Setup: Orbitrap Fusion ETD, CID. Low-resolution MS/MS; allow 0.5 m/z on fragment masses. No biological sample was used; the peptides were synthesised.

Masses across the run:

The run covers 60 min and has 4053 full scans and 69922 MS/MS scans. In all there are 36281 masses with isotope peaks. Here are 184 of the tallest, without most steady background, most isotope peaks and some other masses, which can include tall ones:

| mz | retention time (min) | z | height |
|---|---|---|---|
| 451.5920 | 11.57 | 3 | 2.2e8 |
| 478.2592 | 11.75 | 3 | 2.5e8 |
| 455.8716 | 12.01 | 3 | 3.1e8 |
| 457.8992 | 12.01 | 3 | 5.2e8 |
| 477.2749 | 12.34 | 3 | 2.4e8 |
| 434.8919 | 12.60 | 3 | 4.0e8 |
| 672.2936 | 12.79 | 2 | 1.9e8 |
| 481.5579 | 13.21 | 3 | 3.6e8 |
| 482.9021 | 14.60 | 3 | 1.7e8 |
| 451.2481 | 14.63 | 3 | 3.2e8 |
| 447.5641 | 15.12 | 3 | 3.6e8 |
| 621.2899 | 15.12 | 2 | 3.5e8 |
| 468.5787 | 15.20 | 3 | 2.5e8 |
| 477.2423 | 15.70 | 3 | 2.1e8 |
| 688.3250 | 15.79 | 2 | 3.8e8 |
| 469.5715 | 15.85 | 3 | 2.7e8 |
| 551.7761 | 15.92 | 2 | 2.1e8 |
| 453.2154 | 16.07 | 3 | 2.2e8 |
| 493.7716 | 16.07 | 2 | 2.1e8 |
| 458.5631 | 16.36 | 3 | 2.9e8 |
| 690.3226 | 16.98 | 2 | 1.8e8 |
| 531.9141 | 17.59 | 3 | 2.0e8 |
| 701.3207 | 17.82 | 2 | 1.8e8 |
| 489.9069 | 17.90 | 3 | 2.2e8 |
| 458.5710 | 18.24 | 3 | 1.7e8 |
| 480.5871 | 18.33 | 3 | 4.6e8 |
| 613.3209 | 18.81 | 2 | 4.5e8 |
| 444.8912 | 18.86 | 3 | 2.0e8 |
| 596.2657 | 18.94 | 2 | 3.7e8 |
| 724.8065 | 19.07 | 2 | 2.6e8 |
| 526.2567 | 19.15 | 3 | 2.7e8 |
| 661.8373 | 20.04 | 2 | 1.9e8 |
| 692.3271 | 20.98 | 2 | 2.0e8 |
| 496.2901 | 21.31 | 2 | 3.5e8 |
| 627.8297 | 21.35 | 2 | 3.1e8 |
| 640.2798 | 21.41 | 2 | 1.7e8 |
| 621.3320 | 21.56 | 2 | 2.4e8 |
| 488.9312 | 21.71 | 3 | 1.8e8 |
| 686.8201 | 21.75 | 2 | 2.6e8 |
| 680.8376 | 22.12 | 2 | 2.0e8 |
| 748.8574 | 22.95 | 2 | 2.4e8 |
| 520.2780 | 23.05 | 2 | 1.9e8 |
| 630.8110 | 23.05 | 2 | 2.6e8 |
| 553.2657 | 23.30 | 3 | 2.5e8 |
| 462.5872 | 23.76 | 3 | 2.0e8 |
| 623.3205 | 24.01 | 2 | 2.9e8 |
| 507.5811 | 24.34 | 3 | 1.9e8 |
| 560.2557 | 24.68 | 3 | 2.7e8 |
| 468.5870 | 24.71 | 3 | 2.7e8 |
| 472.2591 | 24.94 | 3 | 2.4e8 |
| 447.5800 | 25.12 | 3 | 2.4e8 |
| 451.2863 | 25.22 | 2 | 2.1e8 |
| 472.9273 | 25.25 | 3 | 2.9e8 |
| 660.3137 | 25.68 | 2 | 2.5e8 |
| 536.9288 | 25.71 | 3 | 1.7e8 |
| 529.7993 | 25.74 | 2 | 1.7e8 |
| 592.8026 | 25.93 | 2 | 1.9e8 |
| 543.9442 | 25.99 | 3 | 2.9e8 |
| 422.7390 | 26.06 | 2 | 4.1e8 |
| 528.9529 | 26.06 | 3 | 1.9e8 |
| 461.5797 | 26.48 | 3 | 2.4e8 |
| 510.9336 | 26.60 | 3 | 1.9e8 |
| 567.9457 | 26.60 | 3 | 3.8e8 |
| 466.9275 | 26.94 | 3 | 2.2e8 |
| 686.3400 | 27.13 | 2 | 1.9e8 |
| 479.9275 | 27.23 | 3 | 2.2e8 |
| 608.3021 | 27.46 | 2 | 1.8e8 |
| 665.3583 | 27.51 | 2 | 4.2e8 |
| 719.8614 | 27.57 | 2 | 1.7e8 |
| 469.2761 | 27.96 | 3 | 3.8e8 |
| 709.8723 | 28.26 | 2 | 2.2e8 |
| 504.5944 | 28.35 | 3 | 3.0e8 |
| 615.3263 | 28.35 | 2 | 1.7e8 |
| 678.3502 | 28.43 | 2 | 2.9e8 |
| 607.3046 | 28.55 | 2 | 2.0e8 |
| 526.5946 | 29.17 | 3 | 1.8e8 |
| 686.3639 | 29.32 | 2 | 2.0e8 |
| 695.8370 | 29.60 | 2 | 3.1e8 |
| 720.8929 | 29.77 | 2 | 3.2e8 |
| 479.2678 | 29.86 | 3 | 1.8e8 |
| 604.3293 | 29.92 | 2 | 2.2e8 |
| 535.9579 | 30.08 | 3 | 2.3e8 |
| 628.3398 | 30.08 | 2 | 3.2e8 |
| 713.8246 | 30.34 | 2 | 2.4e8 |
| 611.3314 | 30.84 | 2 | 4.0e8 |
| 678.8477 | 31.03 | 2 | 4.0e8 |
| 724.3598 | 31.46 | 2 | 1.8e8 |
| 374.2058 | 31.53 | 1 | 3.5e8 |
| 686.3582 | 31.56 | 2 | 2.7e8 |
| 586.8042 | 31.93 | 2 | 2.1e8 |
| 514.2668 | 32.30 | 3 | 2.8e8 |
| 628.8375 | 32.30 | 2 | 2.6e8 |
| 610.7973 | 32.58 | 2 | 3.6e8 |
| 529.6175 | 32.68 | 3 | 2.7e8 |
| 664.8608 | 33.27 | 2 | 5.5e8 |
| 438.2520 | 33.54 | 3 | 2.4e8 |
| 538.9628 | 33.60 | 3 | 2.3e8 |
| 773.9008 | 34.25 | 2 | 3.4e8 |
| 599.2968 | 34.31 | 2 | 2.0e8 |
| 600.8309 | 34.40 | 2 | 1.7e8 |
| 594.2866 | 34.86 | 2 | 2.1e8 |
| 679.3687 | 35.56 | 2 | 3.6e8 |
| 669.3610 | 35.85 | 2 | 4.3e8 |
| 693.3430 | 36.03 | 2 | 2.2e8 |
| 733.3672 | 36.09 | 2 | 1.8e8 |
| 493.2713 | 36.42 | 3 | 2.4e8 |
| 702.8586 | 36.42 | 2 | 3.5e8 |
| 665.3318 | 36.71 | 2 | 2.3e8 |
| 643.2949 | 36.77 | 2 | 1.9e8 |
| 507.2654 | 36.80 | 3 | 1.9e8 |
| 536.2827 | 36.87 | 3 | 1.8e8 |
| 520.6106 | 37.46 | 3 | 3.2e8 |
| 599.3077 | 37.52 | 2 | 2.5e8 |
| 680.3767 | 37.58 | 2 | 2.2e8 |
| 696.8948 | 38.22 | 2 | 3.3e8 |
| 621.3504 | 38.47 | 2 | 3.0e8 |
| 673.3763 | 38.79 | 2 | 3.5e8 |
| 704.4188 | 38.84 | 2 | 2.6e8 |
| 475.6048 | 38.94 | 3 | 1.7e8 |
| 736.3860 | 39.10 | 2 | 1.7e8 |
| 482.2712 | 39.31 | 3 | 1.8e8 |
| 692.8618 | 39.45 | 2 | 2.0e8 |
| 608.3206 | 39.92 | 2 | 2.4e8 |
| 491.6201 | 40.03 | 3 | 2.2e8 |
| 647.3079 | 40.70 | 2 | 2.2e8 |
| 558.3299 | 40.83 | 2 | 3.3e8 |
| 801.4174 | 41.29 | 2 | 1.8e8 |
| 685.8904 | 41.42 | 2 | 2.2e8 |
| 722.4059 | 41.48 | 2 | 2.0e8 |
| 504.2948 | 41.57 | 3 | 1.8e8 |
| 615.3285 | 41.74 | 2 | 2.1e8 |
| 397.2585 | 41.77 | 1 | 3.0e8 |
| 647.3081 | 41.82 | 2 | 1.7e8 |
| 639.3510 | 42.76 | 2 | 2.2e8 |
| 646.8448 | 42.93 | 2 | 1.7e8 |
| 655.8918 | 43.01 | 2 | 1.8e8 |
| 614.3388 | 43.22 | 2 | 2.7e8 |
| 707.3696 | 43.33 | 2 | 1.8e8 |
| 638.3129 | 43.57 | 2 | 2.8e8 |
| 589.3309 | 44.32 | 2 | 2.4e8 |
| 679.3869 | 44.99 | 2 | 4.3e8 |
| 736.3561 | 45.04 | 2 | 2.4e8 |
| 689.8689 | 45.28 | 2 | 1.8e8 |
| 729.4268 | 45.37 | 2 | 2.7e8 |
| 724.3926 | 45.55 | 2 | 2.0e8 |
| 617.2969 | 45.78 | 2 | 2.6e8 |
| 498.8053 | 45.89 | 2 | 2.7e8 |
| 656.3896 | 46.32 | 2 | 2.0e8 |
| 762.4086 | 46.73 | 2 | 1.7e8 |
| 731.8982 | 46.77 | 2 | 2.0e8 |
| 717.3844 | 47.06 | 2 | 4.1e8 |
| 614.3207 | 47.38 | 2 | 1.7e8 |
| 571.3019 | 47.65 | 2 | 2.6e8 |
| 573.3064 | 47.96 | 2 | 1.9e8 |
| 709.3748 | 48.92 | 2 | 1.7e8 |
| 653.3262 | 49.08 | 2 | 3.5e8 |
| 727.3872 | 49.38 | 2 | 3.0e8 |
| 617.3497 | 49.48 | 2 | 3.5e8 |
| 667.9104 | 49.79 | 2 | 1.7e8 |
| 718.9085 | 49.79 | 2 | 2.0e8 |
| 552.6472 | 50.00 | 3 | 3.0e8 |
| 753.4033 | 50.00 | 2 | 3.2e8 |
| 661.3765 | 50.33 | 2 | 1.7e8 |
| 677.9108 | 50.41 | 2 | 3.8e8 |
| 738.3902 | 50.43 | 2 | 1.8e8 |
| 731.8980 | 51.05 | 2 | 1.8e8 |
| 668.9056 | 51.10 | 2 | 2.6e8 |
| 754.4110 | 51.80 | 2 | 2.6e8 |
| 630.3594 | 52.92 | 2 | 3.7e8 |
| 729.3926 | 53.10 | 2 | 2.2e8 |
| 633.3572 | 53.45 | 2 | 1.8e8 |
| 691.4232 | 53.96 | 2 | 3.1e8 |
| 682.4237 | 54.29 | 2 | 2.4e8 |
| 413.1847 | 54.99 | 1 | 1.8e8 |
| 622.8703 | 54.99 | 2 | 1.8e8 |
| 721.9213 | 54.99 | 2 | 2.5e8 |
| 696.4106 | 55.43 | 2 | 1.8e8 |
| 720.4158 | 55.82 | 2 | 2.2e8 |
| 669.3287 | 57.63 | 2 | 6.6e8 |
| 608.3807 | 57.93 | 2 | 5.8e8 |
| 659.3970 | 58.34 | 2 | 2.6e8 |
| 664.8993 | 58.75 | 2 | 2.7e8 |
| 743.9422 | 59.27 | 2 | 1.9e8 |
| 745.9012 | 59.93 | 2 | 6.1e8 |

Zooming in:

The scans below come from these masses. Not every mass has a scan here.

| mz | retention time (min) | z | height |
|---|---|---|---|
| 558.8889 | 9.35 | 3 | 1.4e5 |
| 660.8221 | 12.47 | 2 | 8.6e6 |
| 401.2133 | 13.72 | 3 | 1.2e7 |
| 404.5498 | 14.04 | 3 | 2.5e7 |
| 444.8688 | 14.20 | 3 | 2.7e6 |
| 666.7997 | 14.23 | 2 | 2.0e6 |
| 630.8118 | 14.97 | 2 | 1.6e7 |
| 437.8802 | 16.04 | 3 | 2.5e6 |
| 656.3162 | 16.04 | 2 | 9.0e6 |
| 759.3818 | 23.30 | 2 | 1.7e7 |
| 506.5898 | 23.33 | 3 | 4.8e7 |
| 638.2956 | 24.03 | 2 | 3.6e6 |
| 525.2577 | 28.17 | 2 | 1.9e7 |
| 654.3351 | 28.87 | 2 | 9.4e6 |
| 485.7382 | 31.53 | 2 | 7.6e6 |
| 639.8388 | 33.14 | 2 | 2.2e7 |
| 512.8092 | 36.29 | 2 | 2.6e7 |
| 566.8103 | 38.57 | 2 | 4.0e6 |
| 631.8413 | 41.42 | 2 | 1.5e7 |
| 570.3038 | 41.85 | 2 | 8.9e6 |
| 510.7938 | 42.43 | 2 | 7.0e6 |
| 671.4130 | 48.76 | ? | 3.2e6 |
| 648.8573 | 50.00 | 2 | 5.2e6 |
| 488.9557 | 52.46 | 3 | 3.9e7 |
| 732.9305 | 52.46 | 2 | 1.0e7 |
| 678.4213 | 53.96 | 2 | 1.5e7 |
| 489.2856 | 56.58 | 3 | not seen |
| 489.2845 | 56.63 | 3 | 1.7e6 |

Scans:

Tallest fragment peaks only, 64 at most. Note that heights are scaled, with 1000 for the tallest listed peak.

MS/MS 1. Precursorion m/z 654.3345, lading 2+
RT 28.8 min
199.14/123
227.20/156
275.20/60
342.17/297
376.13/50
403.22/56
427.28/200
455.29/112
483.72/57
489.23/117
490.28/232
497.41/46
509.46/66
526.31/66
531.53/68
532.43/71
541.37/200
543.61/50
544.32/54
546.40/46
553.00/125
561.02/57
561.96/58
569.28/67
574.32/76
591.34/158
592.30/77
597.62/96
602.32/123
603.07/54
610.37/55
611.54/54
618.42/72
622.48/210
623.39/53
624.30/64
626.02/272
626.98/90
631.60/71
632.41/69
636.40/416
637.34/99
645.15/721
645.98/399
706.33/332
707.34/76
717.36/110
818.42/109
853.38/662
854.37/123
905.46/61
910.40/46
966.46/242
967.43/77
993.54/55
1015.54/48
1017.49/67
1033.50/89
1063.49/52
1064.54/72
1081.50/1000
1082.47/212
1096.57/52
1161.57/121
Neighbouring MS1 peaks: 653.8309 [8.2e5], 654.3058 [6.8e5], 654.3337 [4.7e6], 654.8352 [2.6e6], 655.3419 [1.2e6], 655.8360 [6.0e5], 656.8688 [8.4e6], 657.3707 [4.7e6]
Best match: LIDIM[Oxidation]DTSQQK
How sure: very strong, 99%
Peak labels: y9 at 1081.50; p-H2O++ at 645.15; y7 at 853.38; y6 at 706.33; b3 at 342.17; y8 at 966.46; y4 at 490.28; y9 isotope at 1082.47; a4 or y7++ at 427.28; y9++ at 541.37; y5 at 591.34; b2 at 227.20; b5 at 602.32; a2 at 199.14; y7 isotope at 854.37; b10 at 1161.57; b4 at 455.29; b6 at 717.36; b7 at 818.42; b9 at 1033.50; y8 isotope at 967.43; y5 isotope at 592.30; y6 isotope at 707.34; y9-NH3 at 1064.54; b8 at 905.46; y2 at 275.20; y8++ at 483.72; y3 at 403.22; y9-H2O at 1063.49; b9-H2O at 1015.54

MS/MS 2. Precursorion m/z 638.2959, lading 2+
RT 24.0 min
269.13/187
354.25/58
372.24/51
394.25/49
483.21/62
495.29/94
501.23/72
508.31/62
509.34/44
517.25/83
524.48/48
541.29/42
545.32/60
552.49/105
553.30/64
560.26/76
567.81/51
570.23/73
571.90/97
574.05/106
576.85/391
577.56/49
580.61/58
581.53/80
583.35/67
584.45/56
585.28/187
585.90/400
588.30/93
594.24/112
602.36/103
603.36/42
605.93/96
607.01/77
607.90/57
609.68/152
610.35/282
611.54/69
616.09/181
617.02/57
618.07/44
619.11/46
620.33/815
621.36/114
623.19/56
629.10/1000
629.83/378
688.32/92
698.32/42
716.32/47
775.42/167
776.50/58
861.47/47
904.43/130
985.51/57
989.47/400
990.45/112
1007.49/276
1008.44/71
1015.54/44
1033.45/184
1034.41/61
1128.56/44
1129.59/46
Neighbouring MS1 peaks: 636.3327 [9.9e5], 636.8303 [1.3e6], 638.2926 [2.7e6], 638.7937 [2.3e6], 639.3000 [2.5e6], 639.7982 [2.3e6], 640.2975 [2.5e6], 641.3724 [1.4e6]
Best match: ELEESKYQYS
How sure: very strong, 99%
Peak labels: p-H2O++ at 629.10; b9++ at 585.90; b8-H2O at 989.47; b8 at 1007.49; y2 at 269.13; y8 at 1033.45; y6 at 775.42; y7 at 904.43; y9++ at 574.05; b5 at 588.30; y5 at 688.32; y8++ at 517.25; y4 at 560.26; b5-H2O at 570.23; b4 at 501.23; b8 isotope at 1008.44; b4-H2O at 483.21; y8 isotope at 1034.41; y6 isotope at 776.50; b3-H2O at 354.25; b3 at 372.24; b6 at 716.32; b7-H2O at 861.47; y9-NH3 at 1129.59; y8-H2O at 1015.54; y9-H2O at 1128.56; b6-H2O at 698.32

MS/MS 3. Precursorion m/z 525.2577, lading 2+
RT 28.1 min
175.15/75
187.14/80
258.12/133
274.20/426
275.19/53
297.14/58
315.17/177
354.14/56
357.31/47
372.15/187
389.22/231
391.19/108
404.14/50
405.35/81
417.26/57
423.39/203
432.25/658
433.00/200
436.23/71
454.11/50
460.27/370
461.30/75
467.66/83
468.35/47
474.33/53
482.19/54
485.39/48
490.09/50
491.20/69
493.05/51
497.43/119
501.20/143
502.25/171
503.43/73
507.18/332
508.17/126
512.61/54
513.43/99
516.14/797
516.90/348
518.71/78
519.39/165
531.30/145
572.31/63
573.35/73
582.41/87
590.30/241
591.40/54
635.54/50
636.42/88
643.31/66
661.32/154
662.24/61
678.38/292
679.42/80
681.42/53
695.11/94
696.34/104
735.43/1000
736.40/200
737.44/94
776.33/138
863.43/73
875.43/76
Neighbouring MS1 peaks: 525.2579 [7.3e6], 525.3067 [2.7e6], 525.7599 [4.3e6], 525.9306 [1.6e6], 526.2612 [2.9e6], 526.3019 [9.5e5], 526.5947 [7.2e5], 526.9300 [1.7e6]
Best match: DAQGFAADVR
How sure: very strong, 99%
Peak labels: y7 at 735.43; p-H2O++ at 516.14; y8++ at 432.25; y2 at 274.20; y4 at 460.27; y6 at 678.38; b6 at 590.30; y3 at 389.22; y8-H2O++ at 423.39; y7 isotope at 736.40; b4 at 372.15; b3 at 315.17; b5-NH3 at 502.25; b7 at 661.32; y5 at 531.30; b5-H2O at 501.20; b8 at 776.33; b2 at 187.14; y6 isotope at 679.42; b9 at 875.43; y4 isotope at 461.30; y1 at 175.15; b5-NH3 isotope at 503.43; y8 at 863.43; a5 at 491.20; b7-H2O at 643.31; b6-H2O at 572.31; b7 isotope at 662.24; b3-H2O at 297.14; b4-H2O at 354.14; b6 isotope at 591.40

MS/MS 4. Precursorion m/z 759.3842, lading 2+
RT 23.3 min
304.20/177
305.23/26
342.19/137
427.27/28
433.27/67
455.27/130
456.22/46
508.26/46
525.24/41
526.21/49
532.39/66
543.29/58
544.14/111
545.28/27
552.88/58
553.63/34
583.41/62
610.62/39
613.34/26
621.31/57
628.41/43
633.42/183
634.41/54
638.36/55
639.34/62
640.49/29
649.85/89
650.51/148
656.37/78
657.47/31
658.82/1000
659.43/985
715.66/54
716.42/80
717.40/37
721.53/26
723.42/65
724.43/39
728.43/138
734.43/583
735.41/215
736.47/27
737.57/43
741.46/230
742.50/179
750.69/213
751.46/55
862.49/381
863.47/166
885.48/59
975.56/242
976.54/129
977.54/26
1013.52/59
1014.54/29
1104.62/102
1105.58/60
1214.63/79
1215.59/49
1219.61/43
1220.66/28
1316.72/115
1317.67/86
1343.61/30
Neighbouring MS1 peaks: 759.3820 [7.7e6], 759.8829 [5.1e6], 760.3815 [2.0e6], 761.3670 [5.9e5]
Best match: SNPDELKTTVEER
How sure: very strong, 99%
Peak labels: y11++ at 658.82; y6 at 734.43; y7 at 862.49; y8 at 975.56; y6 isotope at 735.41; p-H2O++ at 750.69; y5 at 633.42; y2 at 304.20; y7 isotope at 863.47; y8 isotope at 976.54; y11 at 1316.72; y9 at 1104.62; y11-H2O++ at 649.85; y11 isotope at 1317.67; b11 at 1214.63; b6 at 656.37; y3 at 433.27; y4 at 532.39; b6-NH3 at 639.34; y9 isotope at 1105.58; b8 at 885.48; b5 at 543.29; y9++ at 552.88; b6-H2O at 638.36; y5 isotope at 634.41; b5-NH3 at 526.21; b11 isotope at 1215.59; y10 at 1219.61; a6 at 628.41; b5-H2O at 525.24; b6 isotope at 657.47; b12 at 1343.61; b6-NH3 isotope at 640.49; y10 isotope at 1220.66

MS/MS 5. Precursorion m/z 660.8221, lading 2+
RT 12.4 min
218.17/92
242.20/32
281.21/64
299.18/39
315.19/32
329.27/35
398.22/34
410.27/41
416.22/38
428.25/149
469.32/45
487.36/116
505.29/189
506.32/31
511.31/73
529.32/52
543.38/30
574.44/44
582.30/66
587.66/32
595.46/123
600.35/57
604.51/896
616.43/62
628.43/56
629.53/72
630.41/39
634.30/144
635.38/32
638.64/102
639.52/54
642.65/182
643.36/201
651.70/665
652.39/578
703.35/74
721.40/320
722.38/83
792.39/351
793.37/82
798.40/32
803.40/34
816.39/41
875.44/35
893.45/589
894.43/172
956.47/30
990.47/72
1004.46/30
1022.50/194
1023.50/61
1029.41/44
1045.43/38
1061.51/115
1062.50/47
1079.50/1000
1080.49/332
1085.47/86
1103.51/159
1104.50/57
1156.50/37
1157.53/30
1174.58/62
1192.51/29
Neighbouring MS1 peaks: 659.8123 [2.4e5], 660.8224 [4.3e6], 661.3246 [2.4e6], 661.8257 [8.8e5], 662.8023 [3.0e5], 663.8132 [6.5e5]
Best match: [Acetyl]-AKGETASEGTEAK
How sure: strong, 85%
Peak labels: y11 at 1079.50; y12++ at 604.51; p-H2O++ at 651.70; y9 at 893.45; y8 at 792.39; y11 isotope at 1080.49; y7 at 721.40; y10 at 1022.50; y5 at 505.29; y9 isotope at 894.43; b11 at 1103.51; b4 at 428.25; y6 at 634.30; y12-H2O++ at 595.46; y5-H2O at 487.36; y11-H2O at 1061.51; y2 at 218.17; b11-H2O at 1085.47; y7 isotope at 722.38; y8 isotope at 793.37; y7-H2O at 703.35; b5-H2O at 511.31; b6-H2O at 582.30; b3-H2O at 281.21; b12 at 1174.58; y10 isotope at 1023.50; b6 at 600.35; b11 isotope at 1104.50; b5 at 529.32; b4-H2O at 410.27; b8 at 816.39; b3 at 299.18; b12-H2O at 1156.50; y9-H2O at 875.44; y3-H2O at 329.27; y6 isotope at 635.38; b2 at 242.20; b8-H2O at 798.40; y5 isotope at 506.32; y10-H2O at 1004.46; b10-H2O at 956.47

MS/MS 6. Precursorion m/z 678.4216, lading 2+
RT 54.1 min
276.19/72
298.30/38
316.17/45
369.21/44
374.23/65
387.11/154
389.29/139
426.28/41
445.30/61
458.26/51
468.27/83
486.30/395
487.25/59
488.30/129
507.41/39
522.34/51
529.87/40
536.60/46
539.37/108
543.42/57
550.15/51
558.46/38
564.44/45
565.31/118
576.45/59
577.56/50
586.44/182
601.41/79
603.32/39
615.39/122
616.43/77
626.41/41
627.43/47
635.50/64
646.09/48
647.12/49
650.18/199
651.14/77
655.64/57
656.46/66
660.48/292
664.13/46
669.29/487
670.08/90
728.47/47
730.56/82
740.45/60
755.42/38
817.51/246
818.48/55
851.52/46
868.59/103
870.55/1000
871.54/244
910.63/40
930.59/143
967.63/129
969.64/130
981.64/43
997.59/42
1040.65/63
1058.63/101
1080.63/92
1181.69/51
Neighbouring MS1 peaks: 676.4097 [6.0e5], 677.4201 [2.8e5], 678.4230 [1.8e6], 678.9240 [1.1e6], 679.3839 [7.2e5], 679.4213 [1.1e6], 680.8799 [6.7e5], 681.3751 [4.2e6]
Best match: ALIQLSEIVLTR
How sure: very strong, 99%
Peak labels: p-H2O++ at 669.29; y7 at 817.51; y10++ at 586.44; y8 at 930.59; y3 at 389.29; y4 at 488.30; b9 at 967.63; b5 at 539.37; b8 at 868.59; y9 at 1058.63; b10 at 1080.63; y6 at 730.56; y5 at 601.41; y2 at 276.19; y9-H2O at 1040.65; y7 isotope at 818.48; b5-NH3 at 522.34; b11 at 1181.69; b8-NH3 at 851.52; b6 at 626.41; b4 at 426.28; y9++ at 529.87; b3 at 298.30; b7 at 755.42

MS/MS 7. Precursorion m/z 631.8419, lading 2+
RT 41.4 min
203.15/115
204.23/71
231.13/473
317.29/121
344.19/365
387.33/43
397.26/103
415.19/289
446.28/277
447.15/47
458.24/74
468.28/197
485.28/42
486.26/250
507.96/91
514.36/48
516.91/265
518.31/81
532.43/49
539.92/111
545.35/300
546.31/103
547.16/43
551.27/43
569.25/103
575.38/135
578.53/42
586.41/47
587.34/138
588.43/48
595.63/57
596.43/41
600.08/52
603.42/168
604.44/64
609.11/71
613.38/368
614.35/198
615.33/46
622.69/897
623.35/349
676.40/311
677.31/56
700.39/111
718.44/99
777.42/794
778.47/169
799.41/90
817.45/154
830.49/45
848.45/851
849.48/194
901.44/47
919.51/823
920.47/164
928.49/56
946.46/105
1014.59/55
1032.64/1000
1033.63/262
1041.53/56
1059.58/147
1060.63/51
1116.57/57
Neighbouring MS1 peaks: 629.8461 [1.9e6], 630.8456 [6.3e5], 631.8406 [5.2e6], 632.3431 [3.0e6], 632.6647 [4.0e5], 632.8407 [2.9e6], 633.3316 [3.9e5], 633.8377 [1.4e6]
Best match: TELAATMVELGK
How sure: very strong, 99%
Peak labels: y10 at 1032.64; p-H2O++ at 622.69; y8 at 848.45; y9 at 919.51; y7 at 777.42; b2 at 231.13; b3 at 344.19; y6 at 676.40; y5 at 545.35; b4 at 415.19; y4 at 446.28; y10++ at 516.91; y10 isotope at 1033.63; b5 at 486.26; b5-H2O at 468.28; y8 isotope at 849.48; y7 isotope at 778.47; y9 isotope at 920.47; b8 at 817.45; b10 at 1059.58; b6 at 587.34; y3 at 317.29; a2 at 203.15; b7-H2O at 700.39; b9 at 946.46; b6-H2O at 569.25; b4-H2O at 397.26; y5 isotope at 546.31; b7 at 718.44; y10-H2O++ at 507.96; b8-H2O at 799.41; a5 at 458.24; b11 at 1116.57; b9-H2O at 928.49; y6 isotope at 677.31; b10-H2O at 1041.53; y10-H2O at 1014.59; b10 isotope at 1060.63; b6 isotope at 588.43; y4 isotope at 447.15; y9-H2O at 901.44; y8-H2O at 830.49; a4 at 387.33

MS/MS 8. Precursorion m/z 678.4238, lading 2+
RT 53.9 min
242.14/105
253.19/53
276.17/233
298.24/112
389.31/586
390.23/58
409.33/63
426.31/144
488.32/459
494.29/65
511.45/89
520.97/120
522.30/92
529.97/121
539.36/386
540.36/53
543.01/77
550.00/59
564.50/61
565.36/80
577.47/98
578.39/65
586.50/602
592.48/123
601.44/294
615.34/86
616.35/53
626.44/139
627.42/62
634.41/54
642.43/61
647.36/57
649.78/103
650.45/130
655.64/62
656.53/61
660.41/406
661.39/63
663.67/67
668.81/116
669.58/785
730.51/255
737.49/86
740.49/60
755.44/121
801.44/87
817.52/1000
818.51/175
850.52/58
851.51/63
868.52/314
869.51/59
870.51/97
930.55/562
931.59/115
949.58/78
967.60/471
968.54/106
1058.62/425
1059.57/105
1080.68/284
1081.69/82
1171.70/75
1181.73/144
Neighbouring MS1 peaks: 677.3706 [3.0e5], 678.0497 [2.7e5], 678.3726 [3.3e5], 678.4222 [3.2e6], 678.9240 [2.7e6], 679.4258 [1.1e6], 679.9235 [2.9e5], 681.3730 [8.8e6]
The same precursor as scan 6 and at about the same time. Shared peaks include scan 6's y4, y5, y6, y7, y8, y9, y9++ and y10++.
Best match: ALIQLSEIVLTR
How sure: very strong, 99%
Peak labels: y7 at 817.52; p-H2O++ at 669.58; y10++ at 586.50; y3 at 389.31; y8 at 930.55; b9 at 967.60; y4 at 488.32; y9 at 1058.62; b5 at 539.36; b8 at 868.52; y5 at 601.44; b10 at 1080.68; y6 at 730.51; y2 at 276.17; y7 isotope at 818.51; b4 at 426.31; b11 at 1181.73; b6 at 626.44; b7 at 755.44; y9++ at 529.97; y9-H2O++ at 520.97; y8 isotope at 931.59; b3 at 298.24; b9 isotope at 968.54; y9 isotope at 1059.57; y10-H2O++ at 577.47; b5-NH3 at 522.30; a5 at 511.45; b7-H2O at 737.49; b10 isotope at 1081.69; b9-H2O at 949.58; y10 at 1171.70; b8-NH3 at 851.51; b6 isotope at 627.42; b8 isotope at 869.51; b8-H2O at 850.52; y3 isotope at 390.23; b5 isotope at 540.36

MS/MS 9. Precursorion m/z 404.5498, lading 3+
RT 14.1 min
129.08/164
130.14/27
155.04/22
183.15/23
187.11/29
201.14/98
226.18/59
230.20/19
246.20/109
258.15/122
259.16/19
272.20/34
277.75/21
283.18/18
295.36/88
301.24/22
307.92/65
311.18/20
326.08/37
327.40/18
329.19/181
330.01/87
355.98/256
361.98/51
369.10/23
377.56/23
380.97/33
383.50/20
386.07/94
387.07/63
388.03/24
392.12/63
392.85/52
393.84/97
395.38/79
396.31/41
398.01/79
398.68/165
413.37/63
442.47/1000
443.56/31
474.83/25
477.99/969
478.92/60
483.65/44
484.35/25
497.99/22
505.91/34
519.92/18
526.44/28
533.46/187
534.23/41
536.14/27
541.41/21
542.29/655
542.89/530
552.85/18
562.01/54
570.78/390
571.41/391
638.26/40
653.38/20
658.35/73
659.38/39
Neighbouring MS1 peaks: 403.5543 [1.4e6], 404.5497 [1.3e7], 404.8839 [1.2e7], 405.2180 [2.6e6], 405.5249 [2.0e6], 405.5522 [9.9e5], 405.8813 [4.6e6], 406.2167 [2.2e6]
Best match: AGEAPKPGEEVK
How sure: very strong, 99%
Peak labels: y8++ at 442.47; y9++ at 477.99; y10++ at 542.29; y11++ at 570.78; b11++ or y10-H2O++ at 533.46; b4 at 329.19; p-H2O+++ at 398.68; b2 at 129.08; b3 at 258.15; y2 at 246.20; y7++ at 393.84; y8+++ at 295.36; y6 at 658.35; y6 isotope at 659.38; b6++ at 277.75

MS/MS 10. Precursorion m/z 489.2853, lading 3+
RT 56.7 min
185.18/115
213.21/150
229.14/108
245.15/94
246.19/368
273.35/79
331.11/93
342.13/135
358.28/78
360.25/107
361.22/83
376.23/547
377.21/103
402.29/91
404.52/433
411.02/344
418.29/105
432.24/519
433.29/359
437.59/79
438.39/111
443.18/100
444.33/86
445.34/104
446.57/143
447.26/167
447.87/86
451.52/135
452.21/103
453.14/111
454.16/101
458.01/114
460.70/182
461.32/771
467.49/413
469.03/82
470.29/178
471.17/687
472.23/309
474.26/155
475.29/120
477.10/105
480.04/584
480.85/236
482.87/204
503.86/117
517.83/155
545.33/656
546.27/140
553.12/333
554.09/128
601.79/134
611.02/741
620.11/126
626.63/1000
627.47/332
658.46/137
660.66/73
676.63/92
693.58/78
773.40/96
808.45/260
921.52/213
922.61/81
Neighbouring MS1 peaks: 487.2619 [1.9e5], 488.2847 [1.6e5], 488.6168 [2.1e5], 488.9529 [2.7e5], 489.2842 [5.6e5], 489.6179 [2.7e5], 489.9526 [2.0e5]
Best match: LN[Deamidated]HLLTDILADVK
How sure: moderate, 75%
Peak labels: b8++ at 461.32; b11++ at 611.02; y5 at 545.33; y4 at 432.24; b7++ at 404.52; y2 at 246.19; b10++ at 553.12; b7 at 808.45; b8 at 921.52; b9++ at 517.83; y5 isotope at 546.27; y6 at 658.46; b11-H2O++ at 601.79; b2 at 229.14; y7 at 773.40; y3 at 361.22; b8 isotope at 922.61; y8++ at 437.59; y5++ at 273.35; b6 at 693.58; b12++ at 660.66

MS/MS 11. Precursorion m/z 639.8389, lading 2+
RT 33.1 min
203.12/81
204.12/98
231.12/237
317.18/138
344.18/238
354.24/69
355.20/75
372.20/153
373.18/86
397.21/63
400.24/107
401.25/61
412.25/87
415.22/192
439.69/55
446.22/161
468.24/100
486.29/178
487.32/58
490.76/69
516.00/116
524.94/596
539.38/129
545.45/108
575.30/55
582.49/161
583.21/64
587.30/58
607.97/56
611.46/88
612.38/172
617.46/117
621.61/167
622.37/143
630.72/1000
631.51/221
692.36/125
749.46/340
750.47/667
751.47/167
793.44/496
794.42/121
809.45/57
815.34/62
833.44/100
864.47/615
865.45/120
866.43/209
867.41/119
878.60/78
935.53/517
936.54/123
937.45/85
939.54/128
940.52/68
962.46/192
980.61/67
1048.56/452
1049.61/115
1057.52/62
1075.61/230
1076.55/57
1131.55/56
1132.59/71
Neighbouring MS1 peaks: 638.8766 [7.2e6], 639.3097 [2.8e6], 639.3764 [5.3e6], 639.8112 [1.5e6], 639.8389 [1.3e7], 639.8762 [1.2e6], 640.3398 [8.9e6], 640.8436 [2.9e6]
Compared with scan 7, this peptide measures about 15.99 Da heavier. The peaks in common include scan 7's b2, b3, b4, b5, b6, y3, y4 and y5. Shifted by that mass: scan 7's b8 to 833.44, b9 to 962.46, b10 to 1075.61, b11 to 1132.59, y6 to 692.36.
Best match: TELAATM[Oxidation]VELGK
How sure: very strong, 99%
Peak labels: p-H2O++ at 630.72; y8 at 864.47; y10++ at 524.94; y9 at 935.53; y7 at 793.44; y10 at 1048.56; b3 at 344.18; b2 at 231.12; b10 at 1075.61; b4 at 415.22; b9 at 962.46; b5 at 486.29; y4 at 446.22; y3 at 317.18; y6 at 692.36; y9 isotope at 936.54; y7 isotope at 794.42; y8 isotope at 865.45; y10-H2O++ at 516.00; y10 isotope at 1049.61; y5 at 545.45; b5-H2O at 468.24; b8 at 833.44; y2 at 204.12; a2 at 203.12; b11 at 1132.59; b10-H2O at 1057.52; b8-H2O at 815.34; b6 at 587.30; b5 isotope at 487.32; b10 isotope at 1076.55

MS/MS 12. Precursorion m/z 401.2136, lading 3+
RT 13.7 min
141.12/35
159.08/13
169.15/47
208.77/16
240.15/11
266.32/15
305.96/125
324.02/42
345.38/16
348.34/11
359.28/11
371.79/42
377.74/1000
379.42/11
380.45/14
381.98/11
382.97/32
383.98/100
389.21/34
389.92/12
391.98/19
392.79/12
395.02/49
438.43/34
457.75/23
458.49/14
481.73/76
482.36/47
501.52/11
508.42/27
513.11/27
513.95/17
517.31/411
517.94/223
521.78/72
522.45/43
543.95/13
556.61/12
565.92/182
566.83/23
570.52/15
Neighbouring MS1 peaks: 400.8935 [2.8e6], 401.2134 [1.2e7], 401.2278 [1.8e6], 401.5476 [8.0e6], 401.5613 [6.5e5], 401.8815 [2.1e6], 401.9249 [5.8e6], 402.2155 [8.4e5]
Best match: APASASGEDLRK
How sure: very strong, 99%
Peak labels: y11+++ at 377.74; y10++ at 517.31; y11++ at 565.92; y9++ at 481.73; b2 at 169.15; a2 at 141.12; y8++ at 438.43

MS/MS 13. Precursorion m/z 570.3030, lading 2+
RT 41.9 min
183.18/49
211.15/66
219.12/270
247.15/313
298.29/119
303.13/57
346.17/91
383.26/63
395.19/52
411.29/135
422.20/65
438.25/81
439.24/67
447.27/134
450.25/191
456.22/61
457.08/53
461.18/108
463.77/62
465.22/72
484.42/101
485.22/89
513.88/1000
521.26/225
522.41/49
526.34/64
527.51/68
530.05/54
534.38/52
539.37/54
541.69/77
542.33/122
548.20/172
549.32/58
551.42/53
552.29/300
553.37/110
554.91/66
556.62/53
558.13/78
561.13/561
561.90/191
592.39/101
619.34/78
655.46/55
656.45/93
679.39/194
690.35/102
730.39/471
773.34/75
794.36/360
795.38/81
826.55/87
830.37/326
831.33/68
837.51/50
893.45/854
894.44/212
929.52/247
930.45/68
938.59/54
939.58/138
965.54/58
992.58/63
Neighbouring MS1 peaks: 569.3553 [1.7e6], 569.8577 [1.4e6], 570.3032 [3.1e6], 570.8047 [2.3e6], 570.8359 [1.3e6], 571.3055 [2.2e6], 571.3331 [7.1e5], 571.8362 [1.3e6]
Best match: FVVDSAAFQR
How sure: strong, 90%
Peak labels: y8 at 893.45; p-H2O++ at 561.13; y7 at 794.36; b2 at 247.15; a2 at 219.12; y4 at 521.26; y8 isotope at 894.44; y6 at 679.39; y3 at 450.25; b5 at 548.20; y8++ at 447.27; b4 at 461.18; b7 at 690.35; y5 at 592.39; b3 at 346.17; y8-H2O++ at 438.25; y7 isotope at 795.38; b6 at 619.34; y9 at 992.58; b5 isotope at 549.32; b9 at 965.54; y2 at 303.13; b8 at 837.51; y4 isotope at 522.41

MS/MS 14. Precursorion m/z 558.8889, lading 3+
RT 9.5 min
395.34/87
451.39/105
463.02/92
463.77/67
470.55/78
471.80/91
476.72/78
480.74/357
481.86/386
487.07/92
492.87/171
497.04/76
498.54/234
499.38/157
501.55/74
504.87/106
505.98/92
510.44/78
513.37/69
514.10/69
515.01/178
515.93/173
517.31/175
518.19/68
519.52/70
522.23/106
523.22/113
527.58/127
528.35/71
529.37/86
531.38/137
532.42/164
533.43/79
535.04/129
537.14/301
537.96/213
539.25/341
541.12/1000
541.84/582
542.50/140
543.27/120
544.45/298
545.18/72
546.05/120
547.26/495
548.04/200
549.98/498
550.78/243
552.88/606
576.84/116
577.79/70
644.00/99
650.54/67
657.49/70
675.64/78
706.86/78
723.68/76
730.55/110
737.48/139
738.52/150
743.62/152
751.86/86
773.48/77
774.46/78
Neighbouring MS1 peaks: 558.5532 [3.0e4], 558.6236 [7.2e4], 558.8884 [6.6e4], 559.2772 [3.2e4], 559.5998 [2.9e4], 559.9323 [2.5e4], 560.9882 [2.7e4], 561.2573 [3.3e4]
Best match: GGDDYSEDEGDSSVSR
How sure: strong, 90%
Peak labels: y10++ at 541.12; p-H2O+++ at 552.88

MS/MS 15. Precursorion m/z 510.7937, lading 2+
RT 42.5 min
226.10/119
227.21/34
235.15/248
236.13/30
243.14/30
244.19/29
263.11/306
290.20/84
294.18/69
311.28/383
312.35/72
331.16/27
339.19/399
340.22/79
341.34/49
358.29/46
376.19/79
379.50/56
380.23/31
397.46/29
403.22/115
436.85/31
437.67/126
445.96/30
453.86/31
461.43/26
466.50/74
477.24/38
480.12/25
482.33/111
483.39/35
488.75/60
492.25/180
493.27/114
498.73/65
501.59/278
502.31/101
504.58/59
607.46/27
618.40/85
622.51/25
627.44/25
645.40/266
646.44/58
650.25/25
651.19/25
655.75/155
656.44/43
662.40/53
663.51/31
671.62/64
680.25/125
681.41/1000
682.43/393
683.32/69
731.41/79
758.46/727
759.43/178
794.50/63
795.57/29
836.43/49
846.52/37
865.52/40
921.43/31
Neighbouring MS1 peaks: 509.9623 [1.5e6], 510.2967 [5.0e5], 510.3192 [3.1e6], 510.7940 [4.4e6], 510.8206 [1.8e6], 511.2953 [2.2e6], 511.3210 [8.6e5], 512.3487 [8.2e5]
Best match: VYIEILDR
How sure: very strong, 99%
Peak labels: y6 at 758.46; b2 at 263.11; p-H2O++ at 501.59; y5 at 645.40; a2 at 235.15; y6 isotope at 759.43; y3 at 403.22; b5 at 618.40; y2 at 290.20; b6 at 731.41; b3 at 376.19; y5 isotope at 646.44; b3-H2O at 358.29; a4 at 477.24; b7 at 846.52; y7 at 921.43; y5-H2O at 627.44

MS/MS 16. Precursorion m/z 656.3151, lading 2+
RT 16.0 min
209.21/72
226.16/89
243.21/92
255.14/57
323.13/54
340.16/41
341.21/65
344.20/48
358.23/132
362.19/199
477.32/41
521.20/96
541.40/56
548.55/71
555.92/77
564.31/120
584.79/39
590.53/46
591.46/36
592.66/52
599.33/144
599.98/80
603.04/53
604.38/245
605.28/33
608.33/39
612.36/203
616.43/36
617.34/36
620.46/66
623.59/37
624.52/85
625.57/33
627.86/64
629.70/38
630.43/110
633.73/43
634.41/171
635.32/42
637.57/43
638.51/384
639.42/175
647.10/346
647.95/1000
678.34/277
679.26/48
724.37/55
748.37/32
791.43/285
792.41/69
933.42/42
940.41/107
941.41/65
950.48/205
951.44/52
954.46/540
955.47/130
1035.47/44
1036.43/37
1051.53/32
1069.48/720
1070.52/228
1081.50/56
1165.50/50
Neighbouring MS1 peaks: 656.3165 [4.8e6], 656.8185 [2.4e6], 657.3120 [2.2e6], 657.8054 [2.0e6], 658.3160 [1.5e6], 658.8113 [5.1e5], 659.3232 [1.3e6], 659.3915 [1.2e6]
Best match: NKDYLNSDGSAK
How sure: very strong, 99%
Peak labels: y10 at 1069.48; y9 at 954.46; p-H2O++ at 647.10; y8 at 791.43; y7 at 678.34; y10 isotope at 1070.52; b8 at 950.48; y4 at 362.19; b5 at 634.41; y11++ at 599.33; b3 at 358.23; y9 isotope at 955.47; y6 at 564.31; b4 at 521.20; b2 at 243.21; b2-NH3 at 226.16; y8 isotope at 792.41; b3-NH3 at 341.21; b8 isotope at 951.44; b11 at 1165.50; y4-H2O at 344.20; y7 isotope at 679.26; b8-NH3 at 933.42; b5 isotope at 635.32; b3-H2O at 340.16; y5 at 477.32; b5-H2O at 616.43; b5-NH3 at 617.34; y10-H2O at 1051.53; b6 at 748.37

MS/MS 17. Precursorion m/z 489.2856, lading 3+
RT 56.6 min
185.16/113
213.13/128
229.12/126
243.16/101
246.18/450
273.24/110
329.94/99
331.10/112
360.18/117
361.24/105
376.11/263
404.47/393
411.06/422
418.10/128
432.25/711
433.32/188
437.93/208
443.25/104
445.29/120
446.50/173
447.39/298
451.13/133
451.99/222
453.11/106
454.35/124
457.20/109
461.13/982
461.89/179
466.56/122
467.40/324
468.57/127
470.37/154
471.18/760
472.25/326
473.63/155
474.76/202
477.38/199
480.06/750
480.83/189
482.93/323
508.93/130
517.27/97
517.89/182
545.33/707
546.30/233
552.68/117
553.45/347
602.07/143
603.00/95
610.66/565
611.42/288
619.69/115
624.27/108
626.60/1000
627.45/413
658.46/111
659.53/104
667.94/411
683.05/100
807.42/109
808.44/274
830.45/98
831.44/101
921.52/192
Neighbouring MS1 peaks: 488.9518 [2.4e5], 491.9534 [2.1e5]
Best match: LN[Deamidated]HLLTDILADVK
How sure: strong, 85%
Peak labels: b8++ at 461.13; y4 at 432.25; y5 at 545.33; y2 at 246.18; b10++ at 553.45; b7 at 808.44; y5 isotope at 546.30; y8++ at 437.93; b8 at 921.52; y4 isotope at 433.32; b9++ at 517.89; b2 at 229.12; y11++ at 619.69; y6 at 658.46; y6++ at 329.94

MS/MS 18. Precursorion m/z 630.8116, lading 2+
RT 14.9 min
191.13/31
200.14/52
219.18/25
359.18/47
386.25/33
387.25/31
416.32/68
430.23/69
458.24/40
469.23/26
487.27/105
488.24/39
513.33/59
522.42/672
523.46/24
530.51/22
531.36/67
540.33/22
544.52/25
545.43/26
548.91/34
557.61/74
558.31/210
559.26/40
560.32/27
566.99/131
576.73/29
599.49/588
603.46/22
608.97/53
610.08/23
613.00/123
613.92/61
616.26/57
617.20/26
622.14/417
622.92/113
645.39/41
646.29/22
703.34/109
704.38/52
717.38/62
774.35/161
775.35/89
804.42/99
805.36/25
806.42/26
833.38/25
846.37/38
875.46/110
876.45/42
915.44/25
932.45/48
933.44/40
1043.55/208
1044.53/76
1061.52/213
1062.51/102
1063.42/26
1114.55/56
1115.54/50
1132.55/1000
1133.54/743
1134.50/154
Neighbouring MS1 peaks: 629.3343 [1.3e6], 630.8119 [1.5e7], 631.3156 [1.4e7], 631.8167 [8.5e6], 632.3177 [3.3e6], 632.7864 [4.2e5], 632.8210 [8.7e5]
Best match: unidentified

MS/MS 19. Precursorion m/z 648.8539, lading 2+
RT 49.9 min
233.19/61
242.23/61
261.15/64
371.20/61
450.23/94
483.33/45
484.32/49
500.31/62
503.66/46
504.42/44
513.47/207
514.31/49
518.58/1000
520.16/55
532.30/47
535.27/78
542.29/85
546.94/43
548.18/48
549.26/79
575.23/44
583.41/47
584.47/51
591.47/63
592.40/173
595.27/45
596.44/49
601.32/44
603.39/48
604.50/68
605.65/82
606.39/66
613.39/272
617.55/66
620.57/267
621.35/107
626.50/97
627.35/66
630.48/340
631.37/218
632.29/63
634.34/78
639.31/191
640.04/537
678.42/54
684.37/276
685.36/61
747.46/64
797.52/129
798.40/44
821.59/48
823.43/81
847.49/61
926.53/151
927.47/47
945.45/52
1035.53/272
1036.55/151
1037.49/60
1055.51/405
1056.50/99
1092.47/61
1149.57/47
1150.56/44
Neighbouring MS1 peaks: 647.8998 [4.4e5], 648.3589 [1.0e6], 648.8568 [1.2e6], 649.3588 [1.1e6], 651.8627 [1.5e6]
Best match: LKEELAYFQR
How sure: very strong, 99%
Peak labels: p-H2O++ at 640.04; y8 at 1055.51; y5 or b6 at 684.37; b5 or y4 at 613.39; y9++ at 592.40; y7 at 926.53; y6 at 797.52; y8 isotope at 1056.50; y3 at 450.23; b4 at 500.31; b3 at 371.20; b2 at 242.23; b7 at 847.49; y7 isotope at 927.47; b4-NH3 at 483.33; y6 isotope at 798.40

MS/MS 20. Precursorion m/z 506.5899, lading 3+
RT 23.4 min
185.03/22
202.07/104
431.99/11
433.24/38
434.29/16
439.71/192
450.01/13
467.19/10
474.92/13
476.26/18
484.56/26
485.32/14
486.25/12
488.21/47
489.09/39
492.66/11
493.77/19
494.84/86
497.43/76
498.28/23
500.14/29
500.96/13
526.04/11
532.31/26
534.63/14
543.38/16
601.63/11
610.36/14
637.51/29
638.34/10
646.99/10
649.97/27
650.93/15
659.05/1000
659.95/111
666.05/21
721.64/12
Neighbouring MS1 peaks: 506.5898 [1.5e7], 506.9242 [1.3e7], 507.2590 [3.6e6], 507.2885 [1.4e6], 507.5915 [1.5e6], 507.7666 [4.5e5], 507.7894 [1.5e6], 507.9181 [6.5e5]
Same neutral mass as scan 4, at another charge and at about the same time. Recurring here: that scan's y3, y4 and y11++.
Best match: SNPDELKTTVEER
How sure: very strong, 99%
Peak labels: y11++ at 659.05; y11+++ at 439.71; b2 at 202.07; y8++ at 488.21; y3 at 433.24; y11-H2O++ at 649.97; y4 at 532.31; b2-NH3 at 185.03; y3 isotope at 434.29

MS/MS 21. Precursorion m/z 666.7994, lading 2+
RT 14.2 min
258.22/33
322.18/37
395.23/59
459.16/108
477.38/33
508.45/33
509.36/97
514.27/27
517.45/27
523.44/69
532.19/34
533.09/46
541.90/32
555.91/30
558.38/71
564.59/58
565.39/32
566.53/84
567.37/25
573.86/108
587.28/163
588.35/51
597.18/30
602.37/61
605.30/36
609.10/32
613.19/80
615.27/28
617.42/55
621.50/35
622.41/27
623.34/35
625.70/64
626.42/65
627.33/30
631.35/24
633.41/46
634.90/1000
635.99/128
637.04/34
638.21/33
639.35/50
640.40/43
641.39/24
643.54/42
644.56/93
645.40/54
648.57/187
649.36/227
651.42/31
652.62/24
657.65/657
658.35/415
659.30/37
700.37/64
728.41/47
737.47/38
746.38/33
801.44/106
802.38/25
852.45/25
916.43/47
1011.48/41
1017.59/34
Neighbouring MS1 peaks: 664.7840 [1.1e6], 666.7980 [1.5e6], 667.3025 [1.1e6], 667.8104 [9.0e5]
Best match: GEETDTIQHM[Oxidation]R
How sure: very strong, 99%
Peak labels: p-H2O++ at 657.65; y4 at 587.28; y3 at 459.16; y9++ at 573.86; y6 at 801.44; y8++ at 509.36; y5 at 700.37; y4 isotope at 588.35; y7 at 916.43; b7-H2O at 728.41; b9 at 1011.48; y2 at 322.18; b5 at 532.19; y8 at 1017.59; b7 at 746.38; b6-H2O at 615.27; b5-H2O at 514.27; y6 isotope at 802.38

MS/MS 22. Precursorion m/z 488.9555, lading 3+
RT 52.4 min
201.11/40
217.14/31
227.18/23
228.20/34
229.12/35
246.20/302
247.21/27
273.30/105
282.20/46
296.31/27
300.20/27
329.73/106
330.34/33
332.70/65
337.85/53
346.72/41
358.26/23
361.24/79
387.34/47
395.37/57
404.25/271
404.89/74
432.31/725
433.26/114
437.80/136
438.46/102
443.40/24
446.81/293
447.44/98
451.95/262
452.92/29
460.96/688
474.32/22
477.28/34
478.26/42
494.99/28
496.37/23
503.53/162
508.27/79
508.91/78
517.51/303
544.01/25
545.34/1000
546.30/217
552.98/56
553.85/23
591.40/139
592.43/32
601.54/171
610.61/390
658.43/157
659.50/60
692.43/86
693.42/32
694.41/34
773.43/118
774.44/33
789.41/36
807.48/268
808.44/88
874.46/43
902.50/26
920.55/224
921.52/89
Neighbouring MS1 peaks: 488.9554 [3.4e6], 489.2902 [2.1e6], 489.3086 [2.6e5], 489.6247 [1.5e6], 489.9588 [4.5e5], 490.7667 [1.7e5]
Relative to scan 17, this peptide measures about 0.99 Da lighter. Recurring here: scan 17's b9++, b10++, y2, y4, y5, y6, y6++ and y8++.
Best match: LNHLLTDILADVK
How sure: very strong, 99%
Peak labels: y5 at 545.34; y4 at 432.31; b8++ at 460.96; b11++ at 610.61; b9++ at 517.51; y2 at 246.20; b7++ at 404.25; b7 at 807.48; b8 at 920.55; y5 isotope at 546.30; b11-H2O++ at 601.54; y6 at 658.43; b5 at 591.40; y8++ at 437.80; y7 at 773.43; y4 isotope at 433.26; y6++ at 329.73; y5++ at 273.30; b8 isotope at 921.52; b7 isotope at 808.44; b6 at 692.43; y3 at 361.24; y6 isotope at 659.50; b10++ at 552.98; y7++ at 387.34; y8 at 874.46; b4 at 478.26; b6++ at 346.72; b7-H2O at 789.41; y7 isotope at 774.44; b5 isotope at 592.43; b6 isotope at 693.42; b8-H2O at 902.50

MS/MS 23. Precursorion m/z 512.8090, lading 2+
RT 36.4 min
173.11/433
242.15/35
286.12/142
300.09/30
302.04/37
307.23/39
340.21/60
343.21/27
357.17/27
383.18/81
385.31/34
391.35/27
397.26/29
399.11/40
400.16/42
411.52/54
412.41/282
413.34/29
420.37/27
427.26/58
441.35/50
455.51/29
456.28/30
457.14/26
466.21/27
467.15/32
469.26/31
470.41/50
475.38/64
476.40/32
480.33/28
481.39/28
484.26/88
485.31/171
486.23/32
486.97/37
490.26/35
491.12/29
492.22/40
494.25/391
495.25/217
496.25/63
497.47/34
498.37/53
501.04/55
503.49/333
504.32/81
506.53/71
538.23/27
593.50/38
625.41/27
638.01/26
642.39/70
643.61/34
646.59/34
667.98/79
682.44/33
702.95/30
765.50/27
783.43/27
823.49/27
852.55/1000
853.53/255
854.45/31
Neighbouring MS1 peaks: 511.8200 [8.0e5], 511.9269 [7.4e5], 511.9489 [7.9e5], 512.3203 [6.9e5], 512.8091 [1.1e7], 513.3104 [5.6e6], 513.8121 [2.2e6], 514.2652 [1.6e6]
Best match: KITGIEPLPG
How sure: very strong, 99%
Peak labels: b8 at 852.55; y2 at 173.11; y5-H2O at 494.25; p-H2O++ at 503.49; b8 isotope at 853.53; a5 at 485.31; y3 at 286.12; y4 or b4-NH3 at 383.18; b6 at 642.39; b4 at 400.16; b2 at 242.15; y7 at 682.44; y8 at 783.43; b3 at 343.21

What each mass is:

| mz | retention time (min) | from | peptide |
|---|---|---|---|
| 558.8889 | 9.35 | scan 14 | GGDDYSEDEGDSSVSR |
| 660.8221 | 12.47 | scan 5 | [Acetyl]-AKGETASEGTEAK |
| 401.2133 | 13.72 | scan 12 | APASASGEDLRK |
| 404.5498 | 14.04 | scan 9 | AGEAPKPGEEVK |
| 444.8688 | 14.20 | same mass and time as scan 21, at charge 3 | GEETDTIQHM[Oxidation]R |
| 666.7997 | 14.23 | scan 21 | GEETDTIQHM[Oxidation]R |
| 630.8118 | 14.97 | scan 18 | unassigned |
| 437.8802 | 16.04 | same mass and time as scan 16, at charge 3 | NKDYLNSDGSAK |
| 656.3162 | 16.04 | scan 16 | NKDYLNSDGSAK |
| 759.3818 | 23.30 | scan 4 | SNPDELKTTVEER |
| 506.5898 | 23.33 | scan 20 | SNPDELKTTVEER |
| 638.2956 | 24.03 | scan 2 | ELEESKYQYS |
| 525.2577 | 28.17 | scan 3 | DAQGFAADVR |
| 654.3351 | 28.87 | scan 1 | LIDIM[Oxidation]DTSQQK |
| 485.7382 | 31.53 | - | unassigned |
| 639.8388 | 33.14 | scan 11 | TELAATM[Oxidation]VELGK |
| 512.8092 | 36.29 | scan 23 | KITGIEPLPG |
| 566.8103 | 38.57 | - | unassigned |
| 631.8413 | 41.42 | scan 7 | TELAATMVELGK |
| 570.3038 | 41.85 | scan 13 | FVVDSAAFQR |
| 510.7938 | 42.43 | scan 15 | VYIEILDR |
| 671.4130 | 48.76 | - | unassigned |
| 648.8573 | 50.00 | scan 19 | LKEELAYFQR |
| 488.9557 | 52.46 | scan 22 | LNHLLTDILADVK |
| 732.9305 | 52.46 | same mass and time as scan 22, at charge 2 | LNHLLTDILADVK |
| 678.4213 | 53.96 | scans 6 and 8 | ALIQLSEIVLTR |
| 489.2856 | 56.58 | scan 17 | LN[Deamidated]HLLTDILADVK |
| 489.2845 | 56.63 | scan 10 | LN[Deamidated]HLLTDILADVK (uncertain) |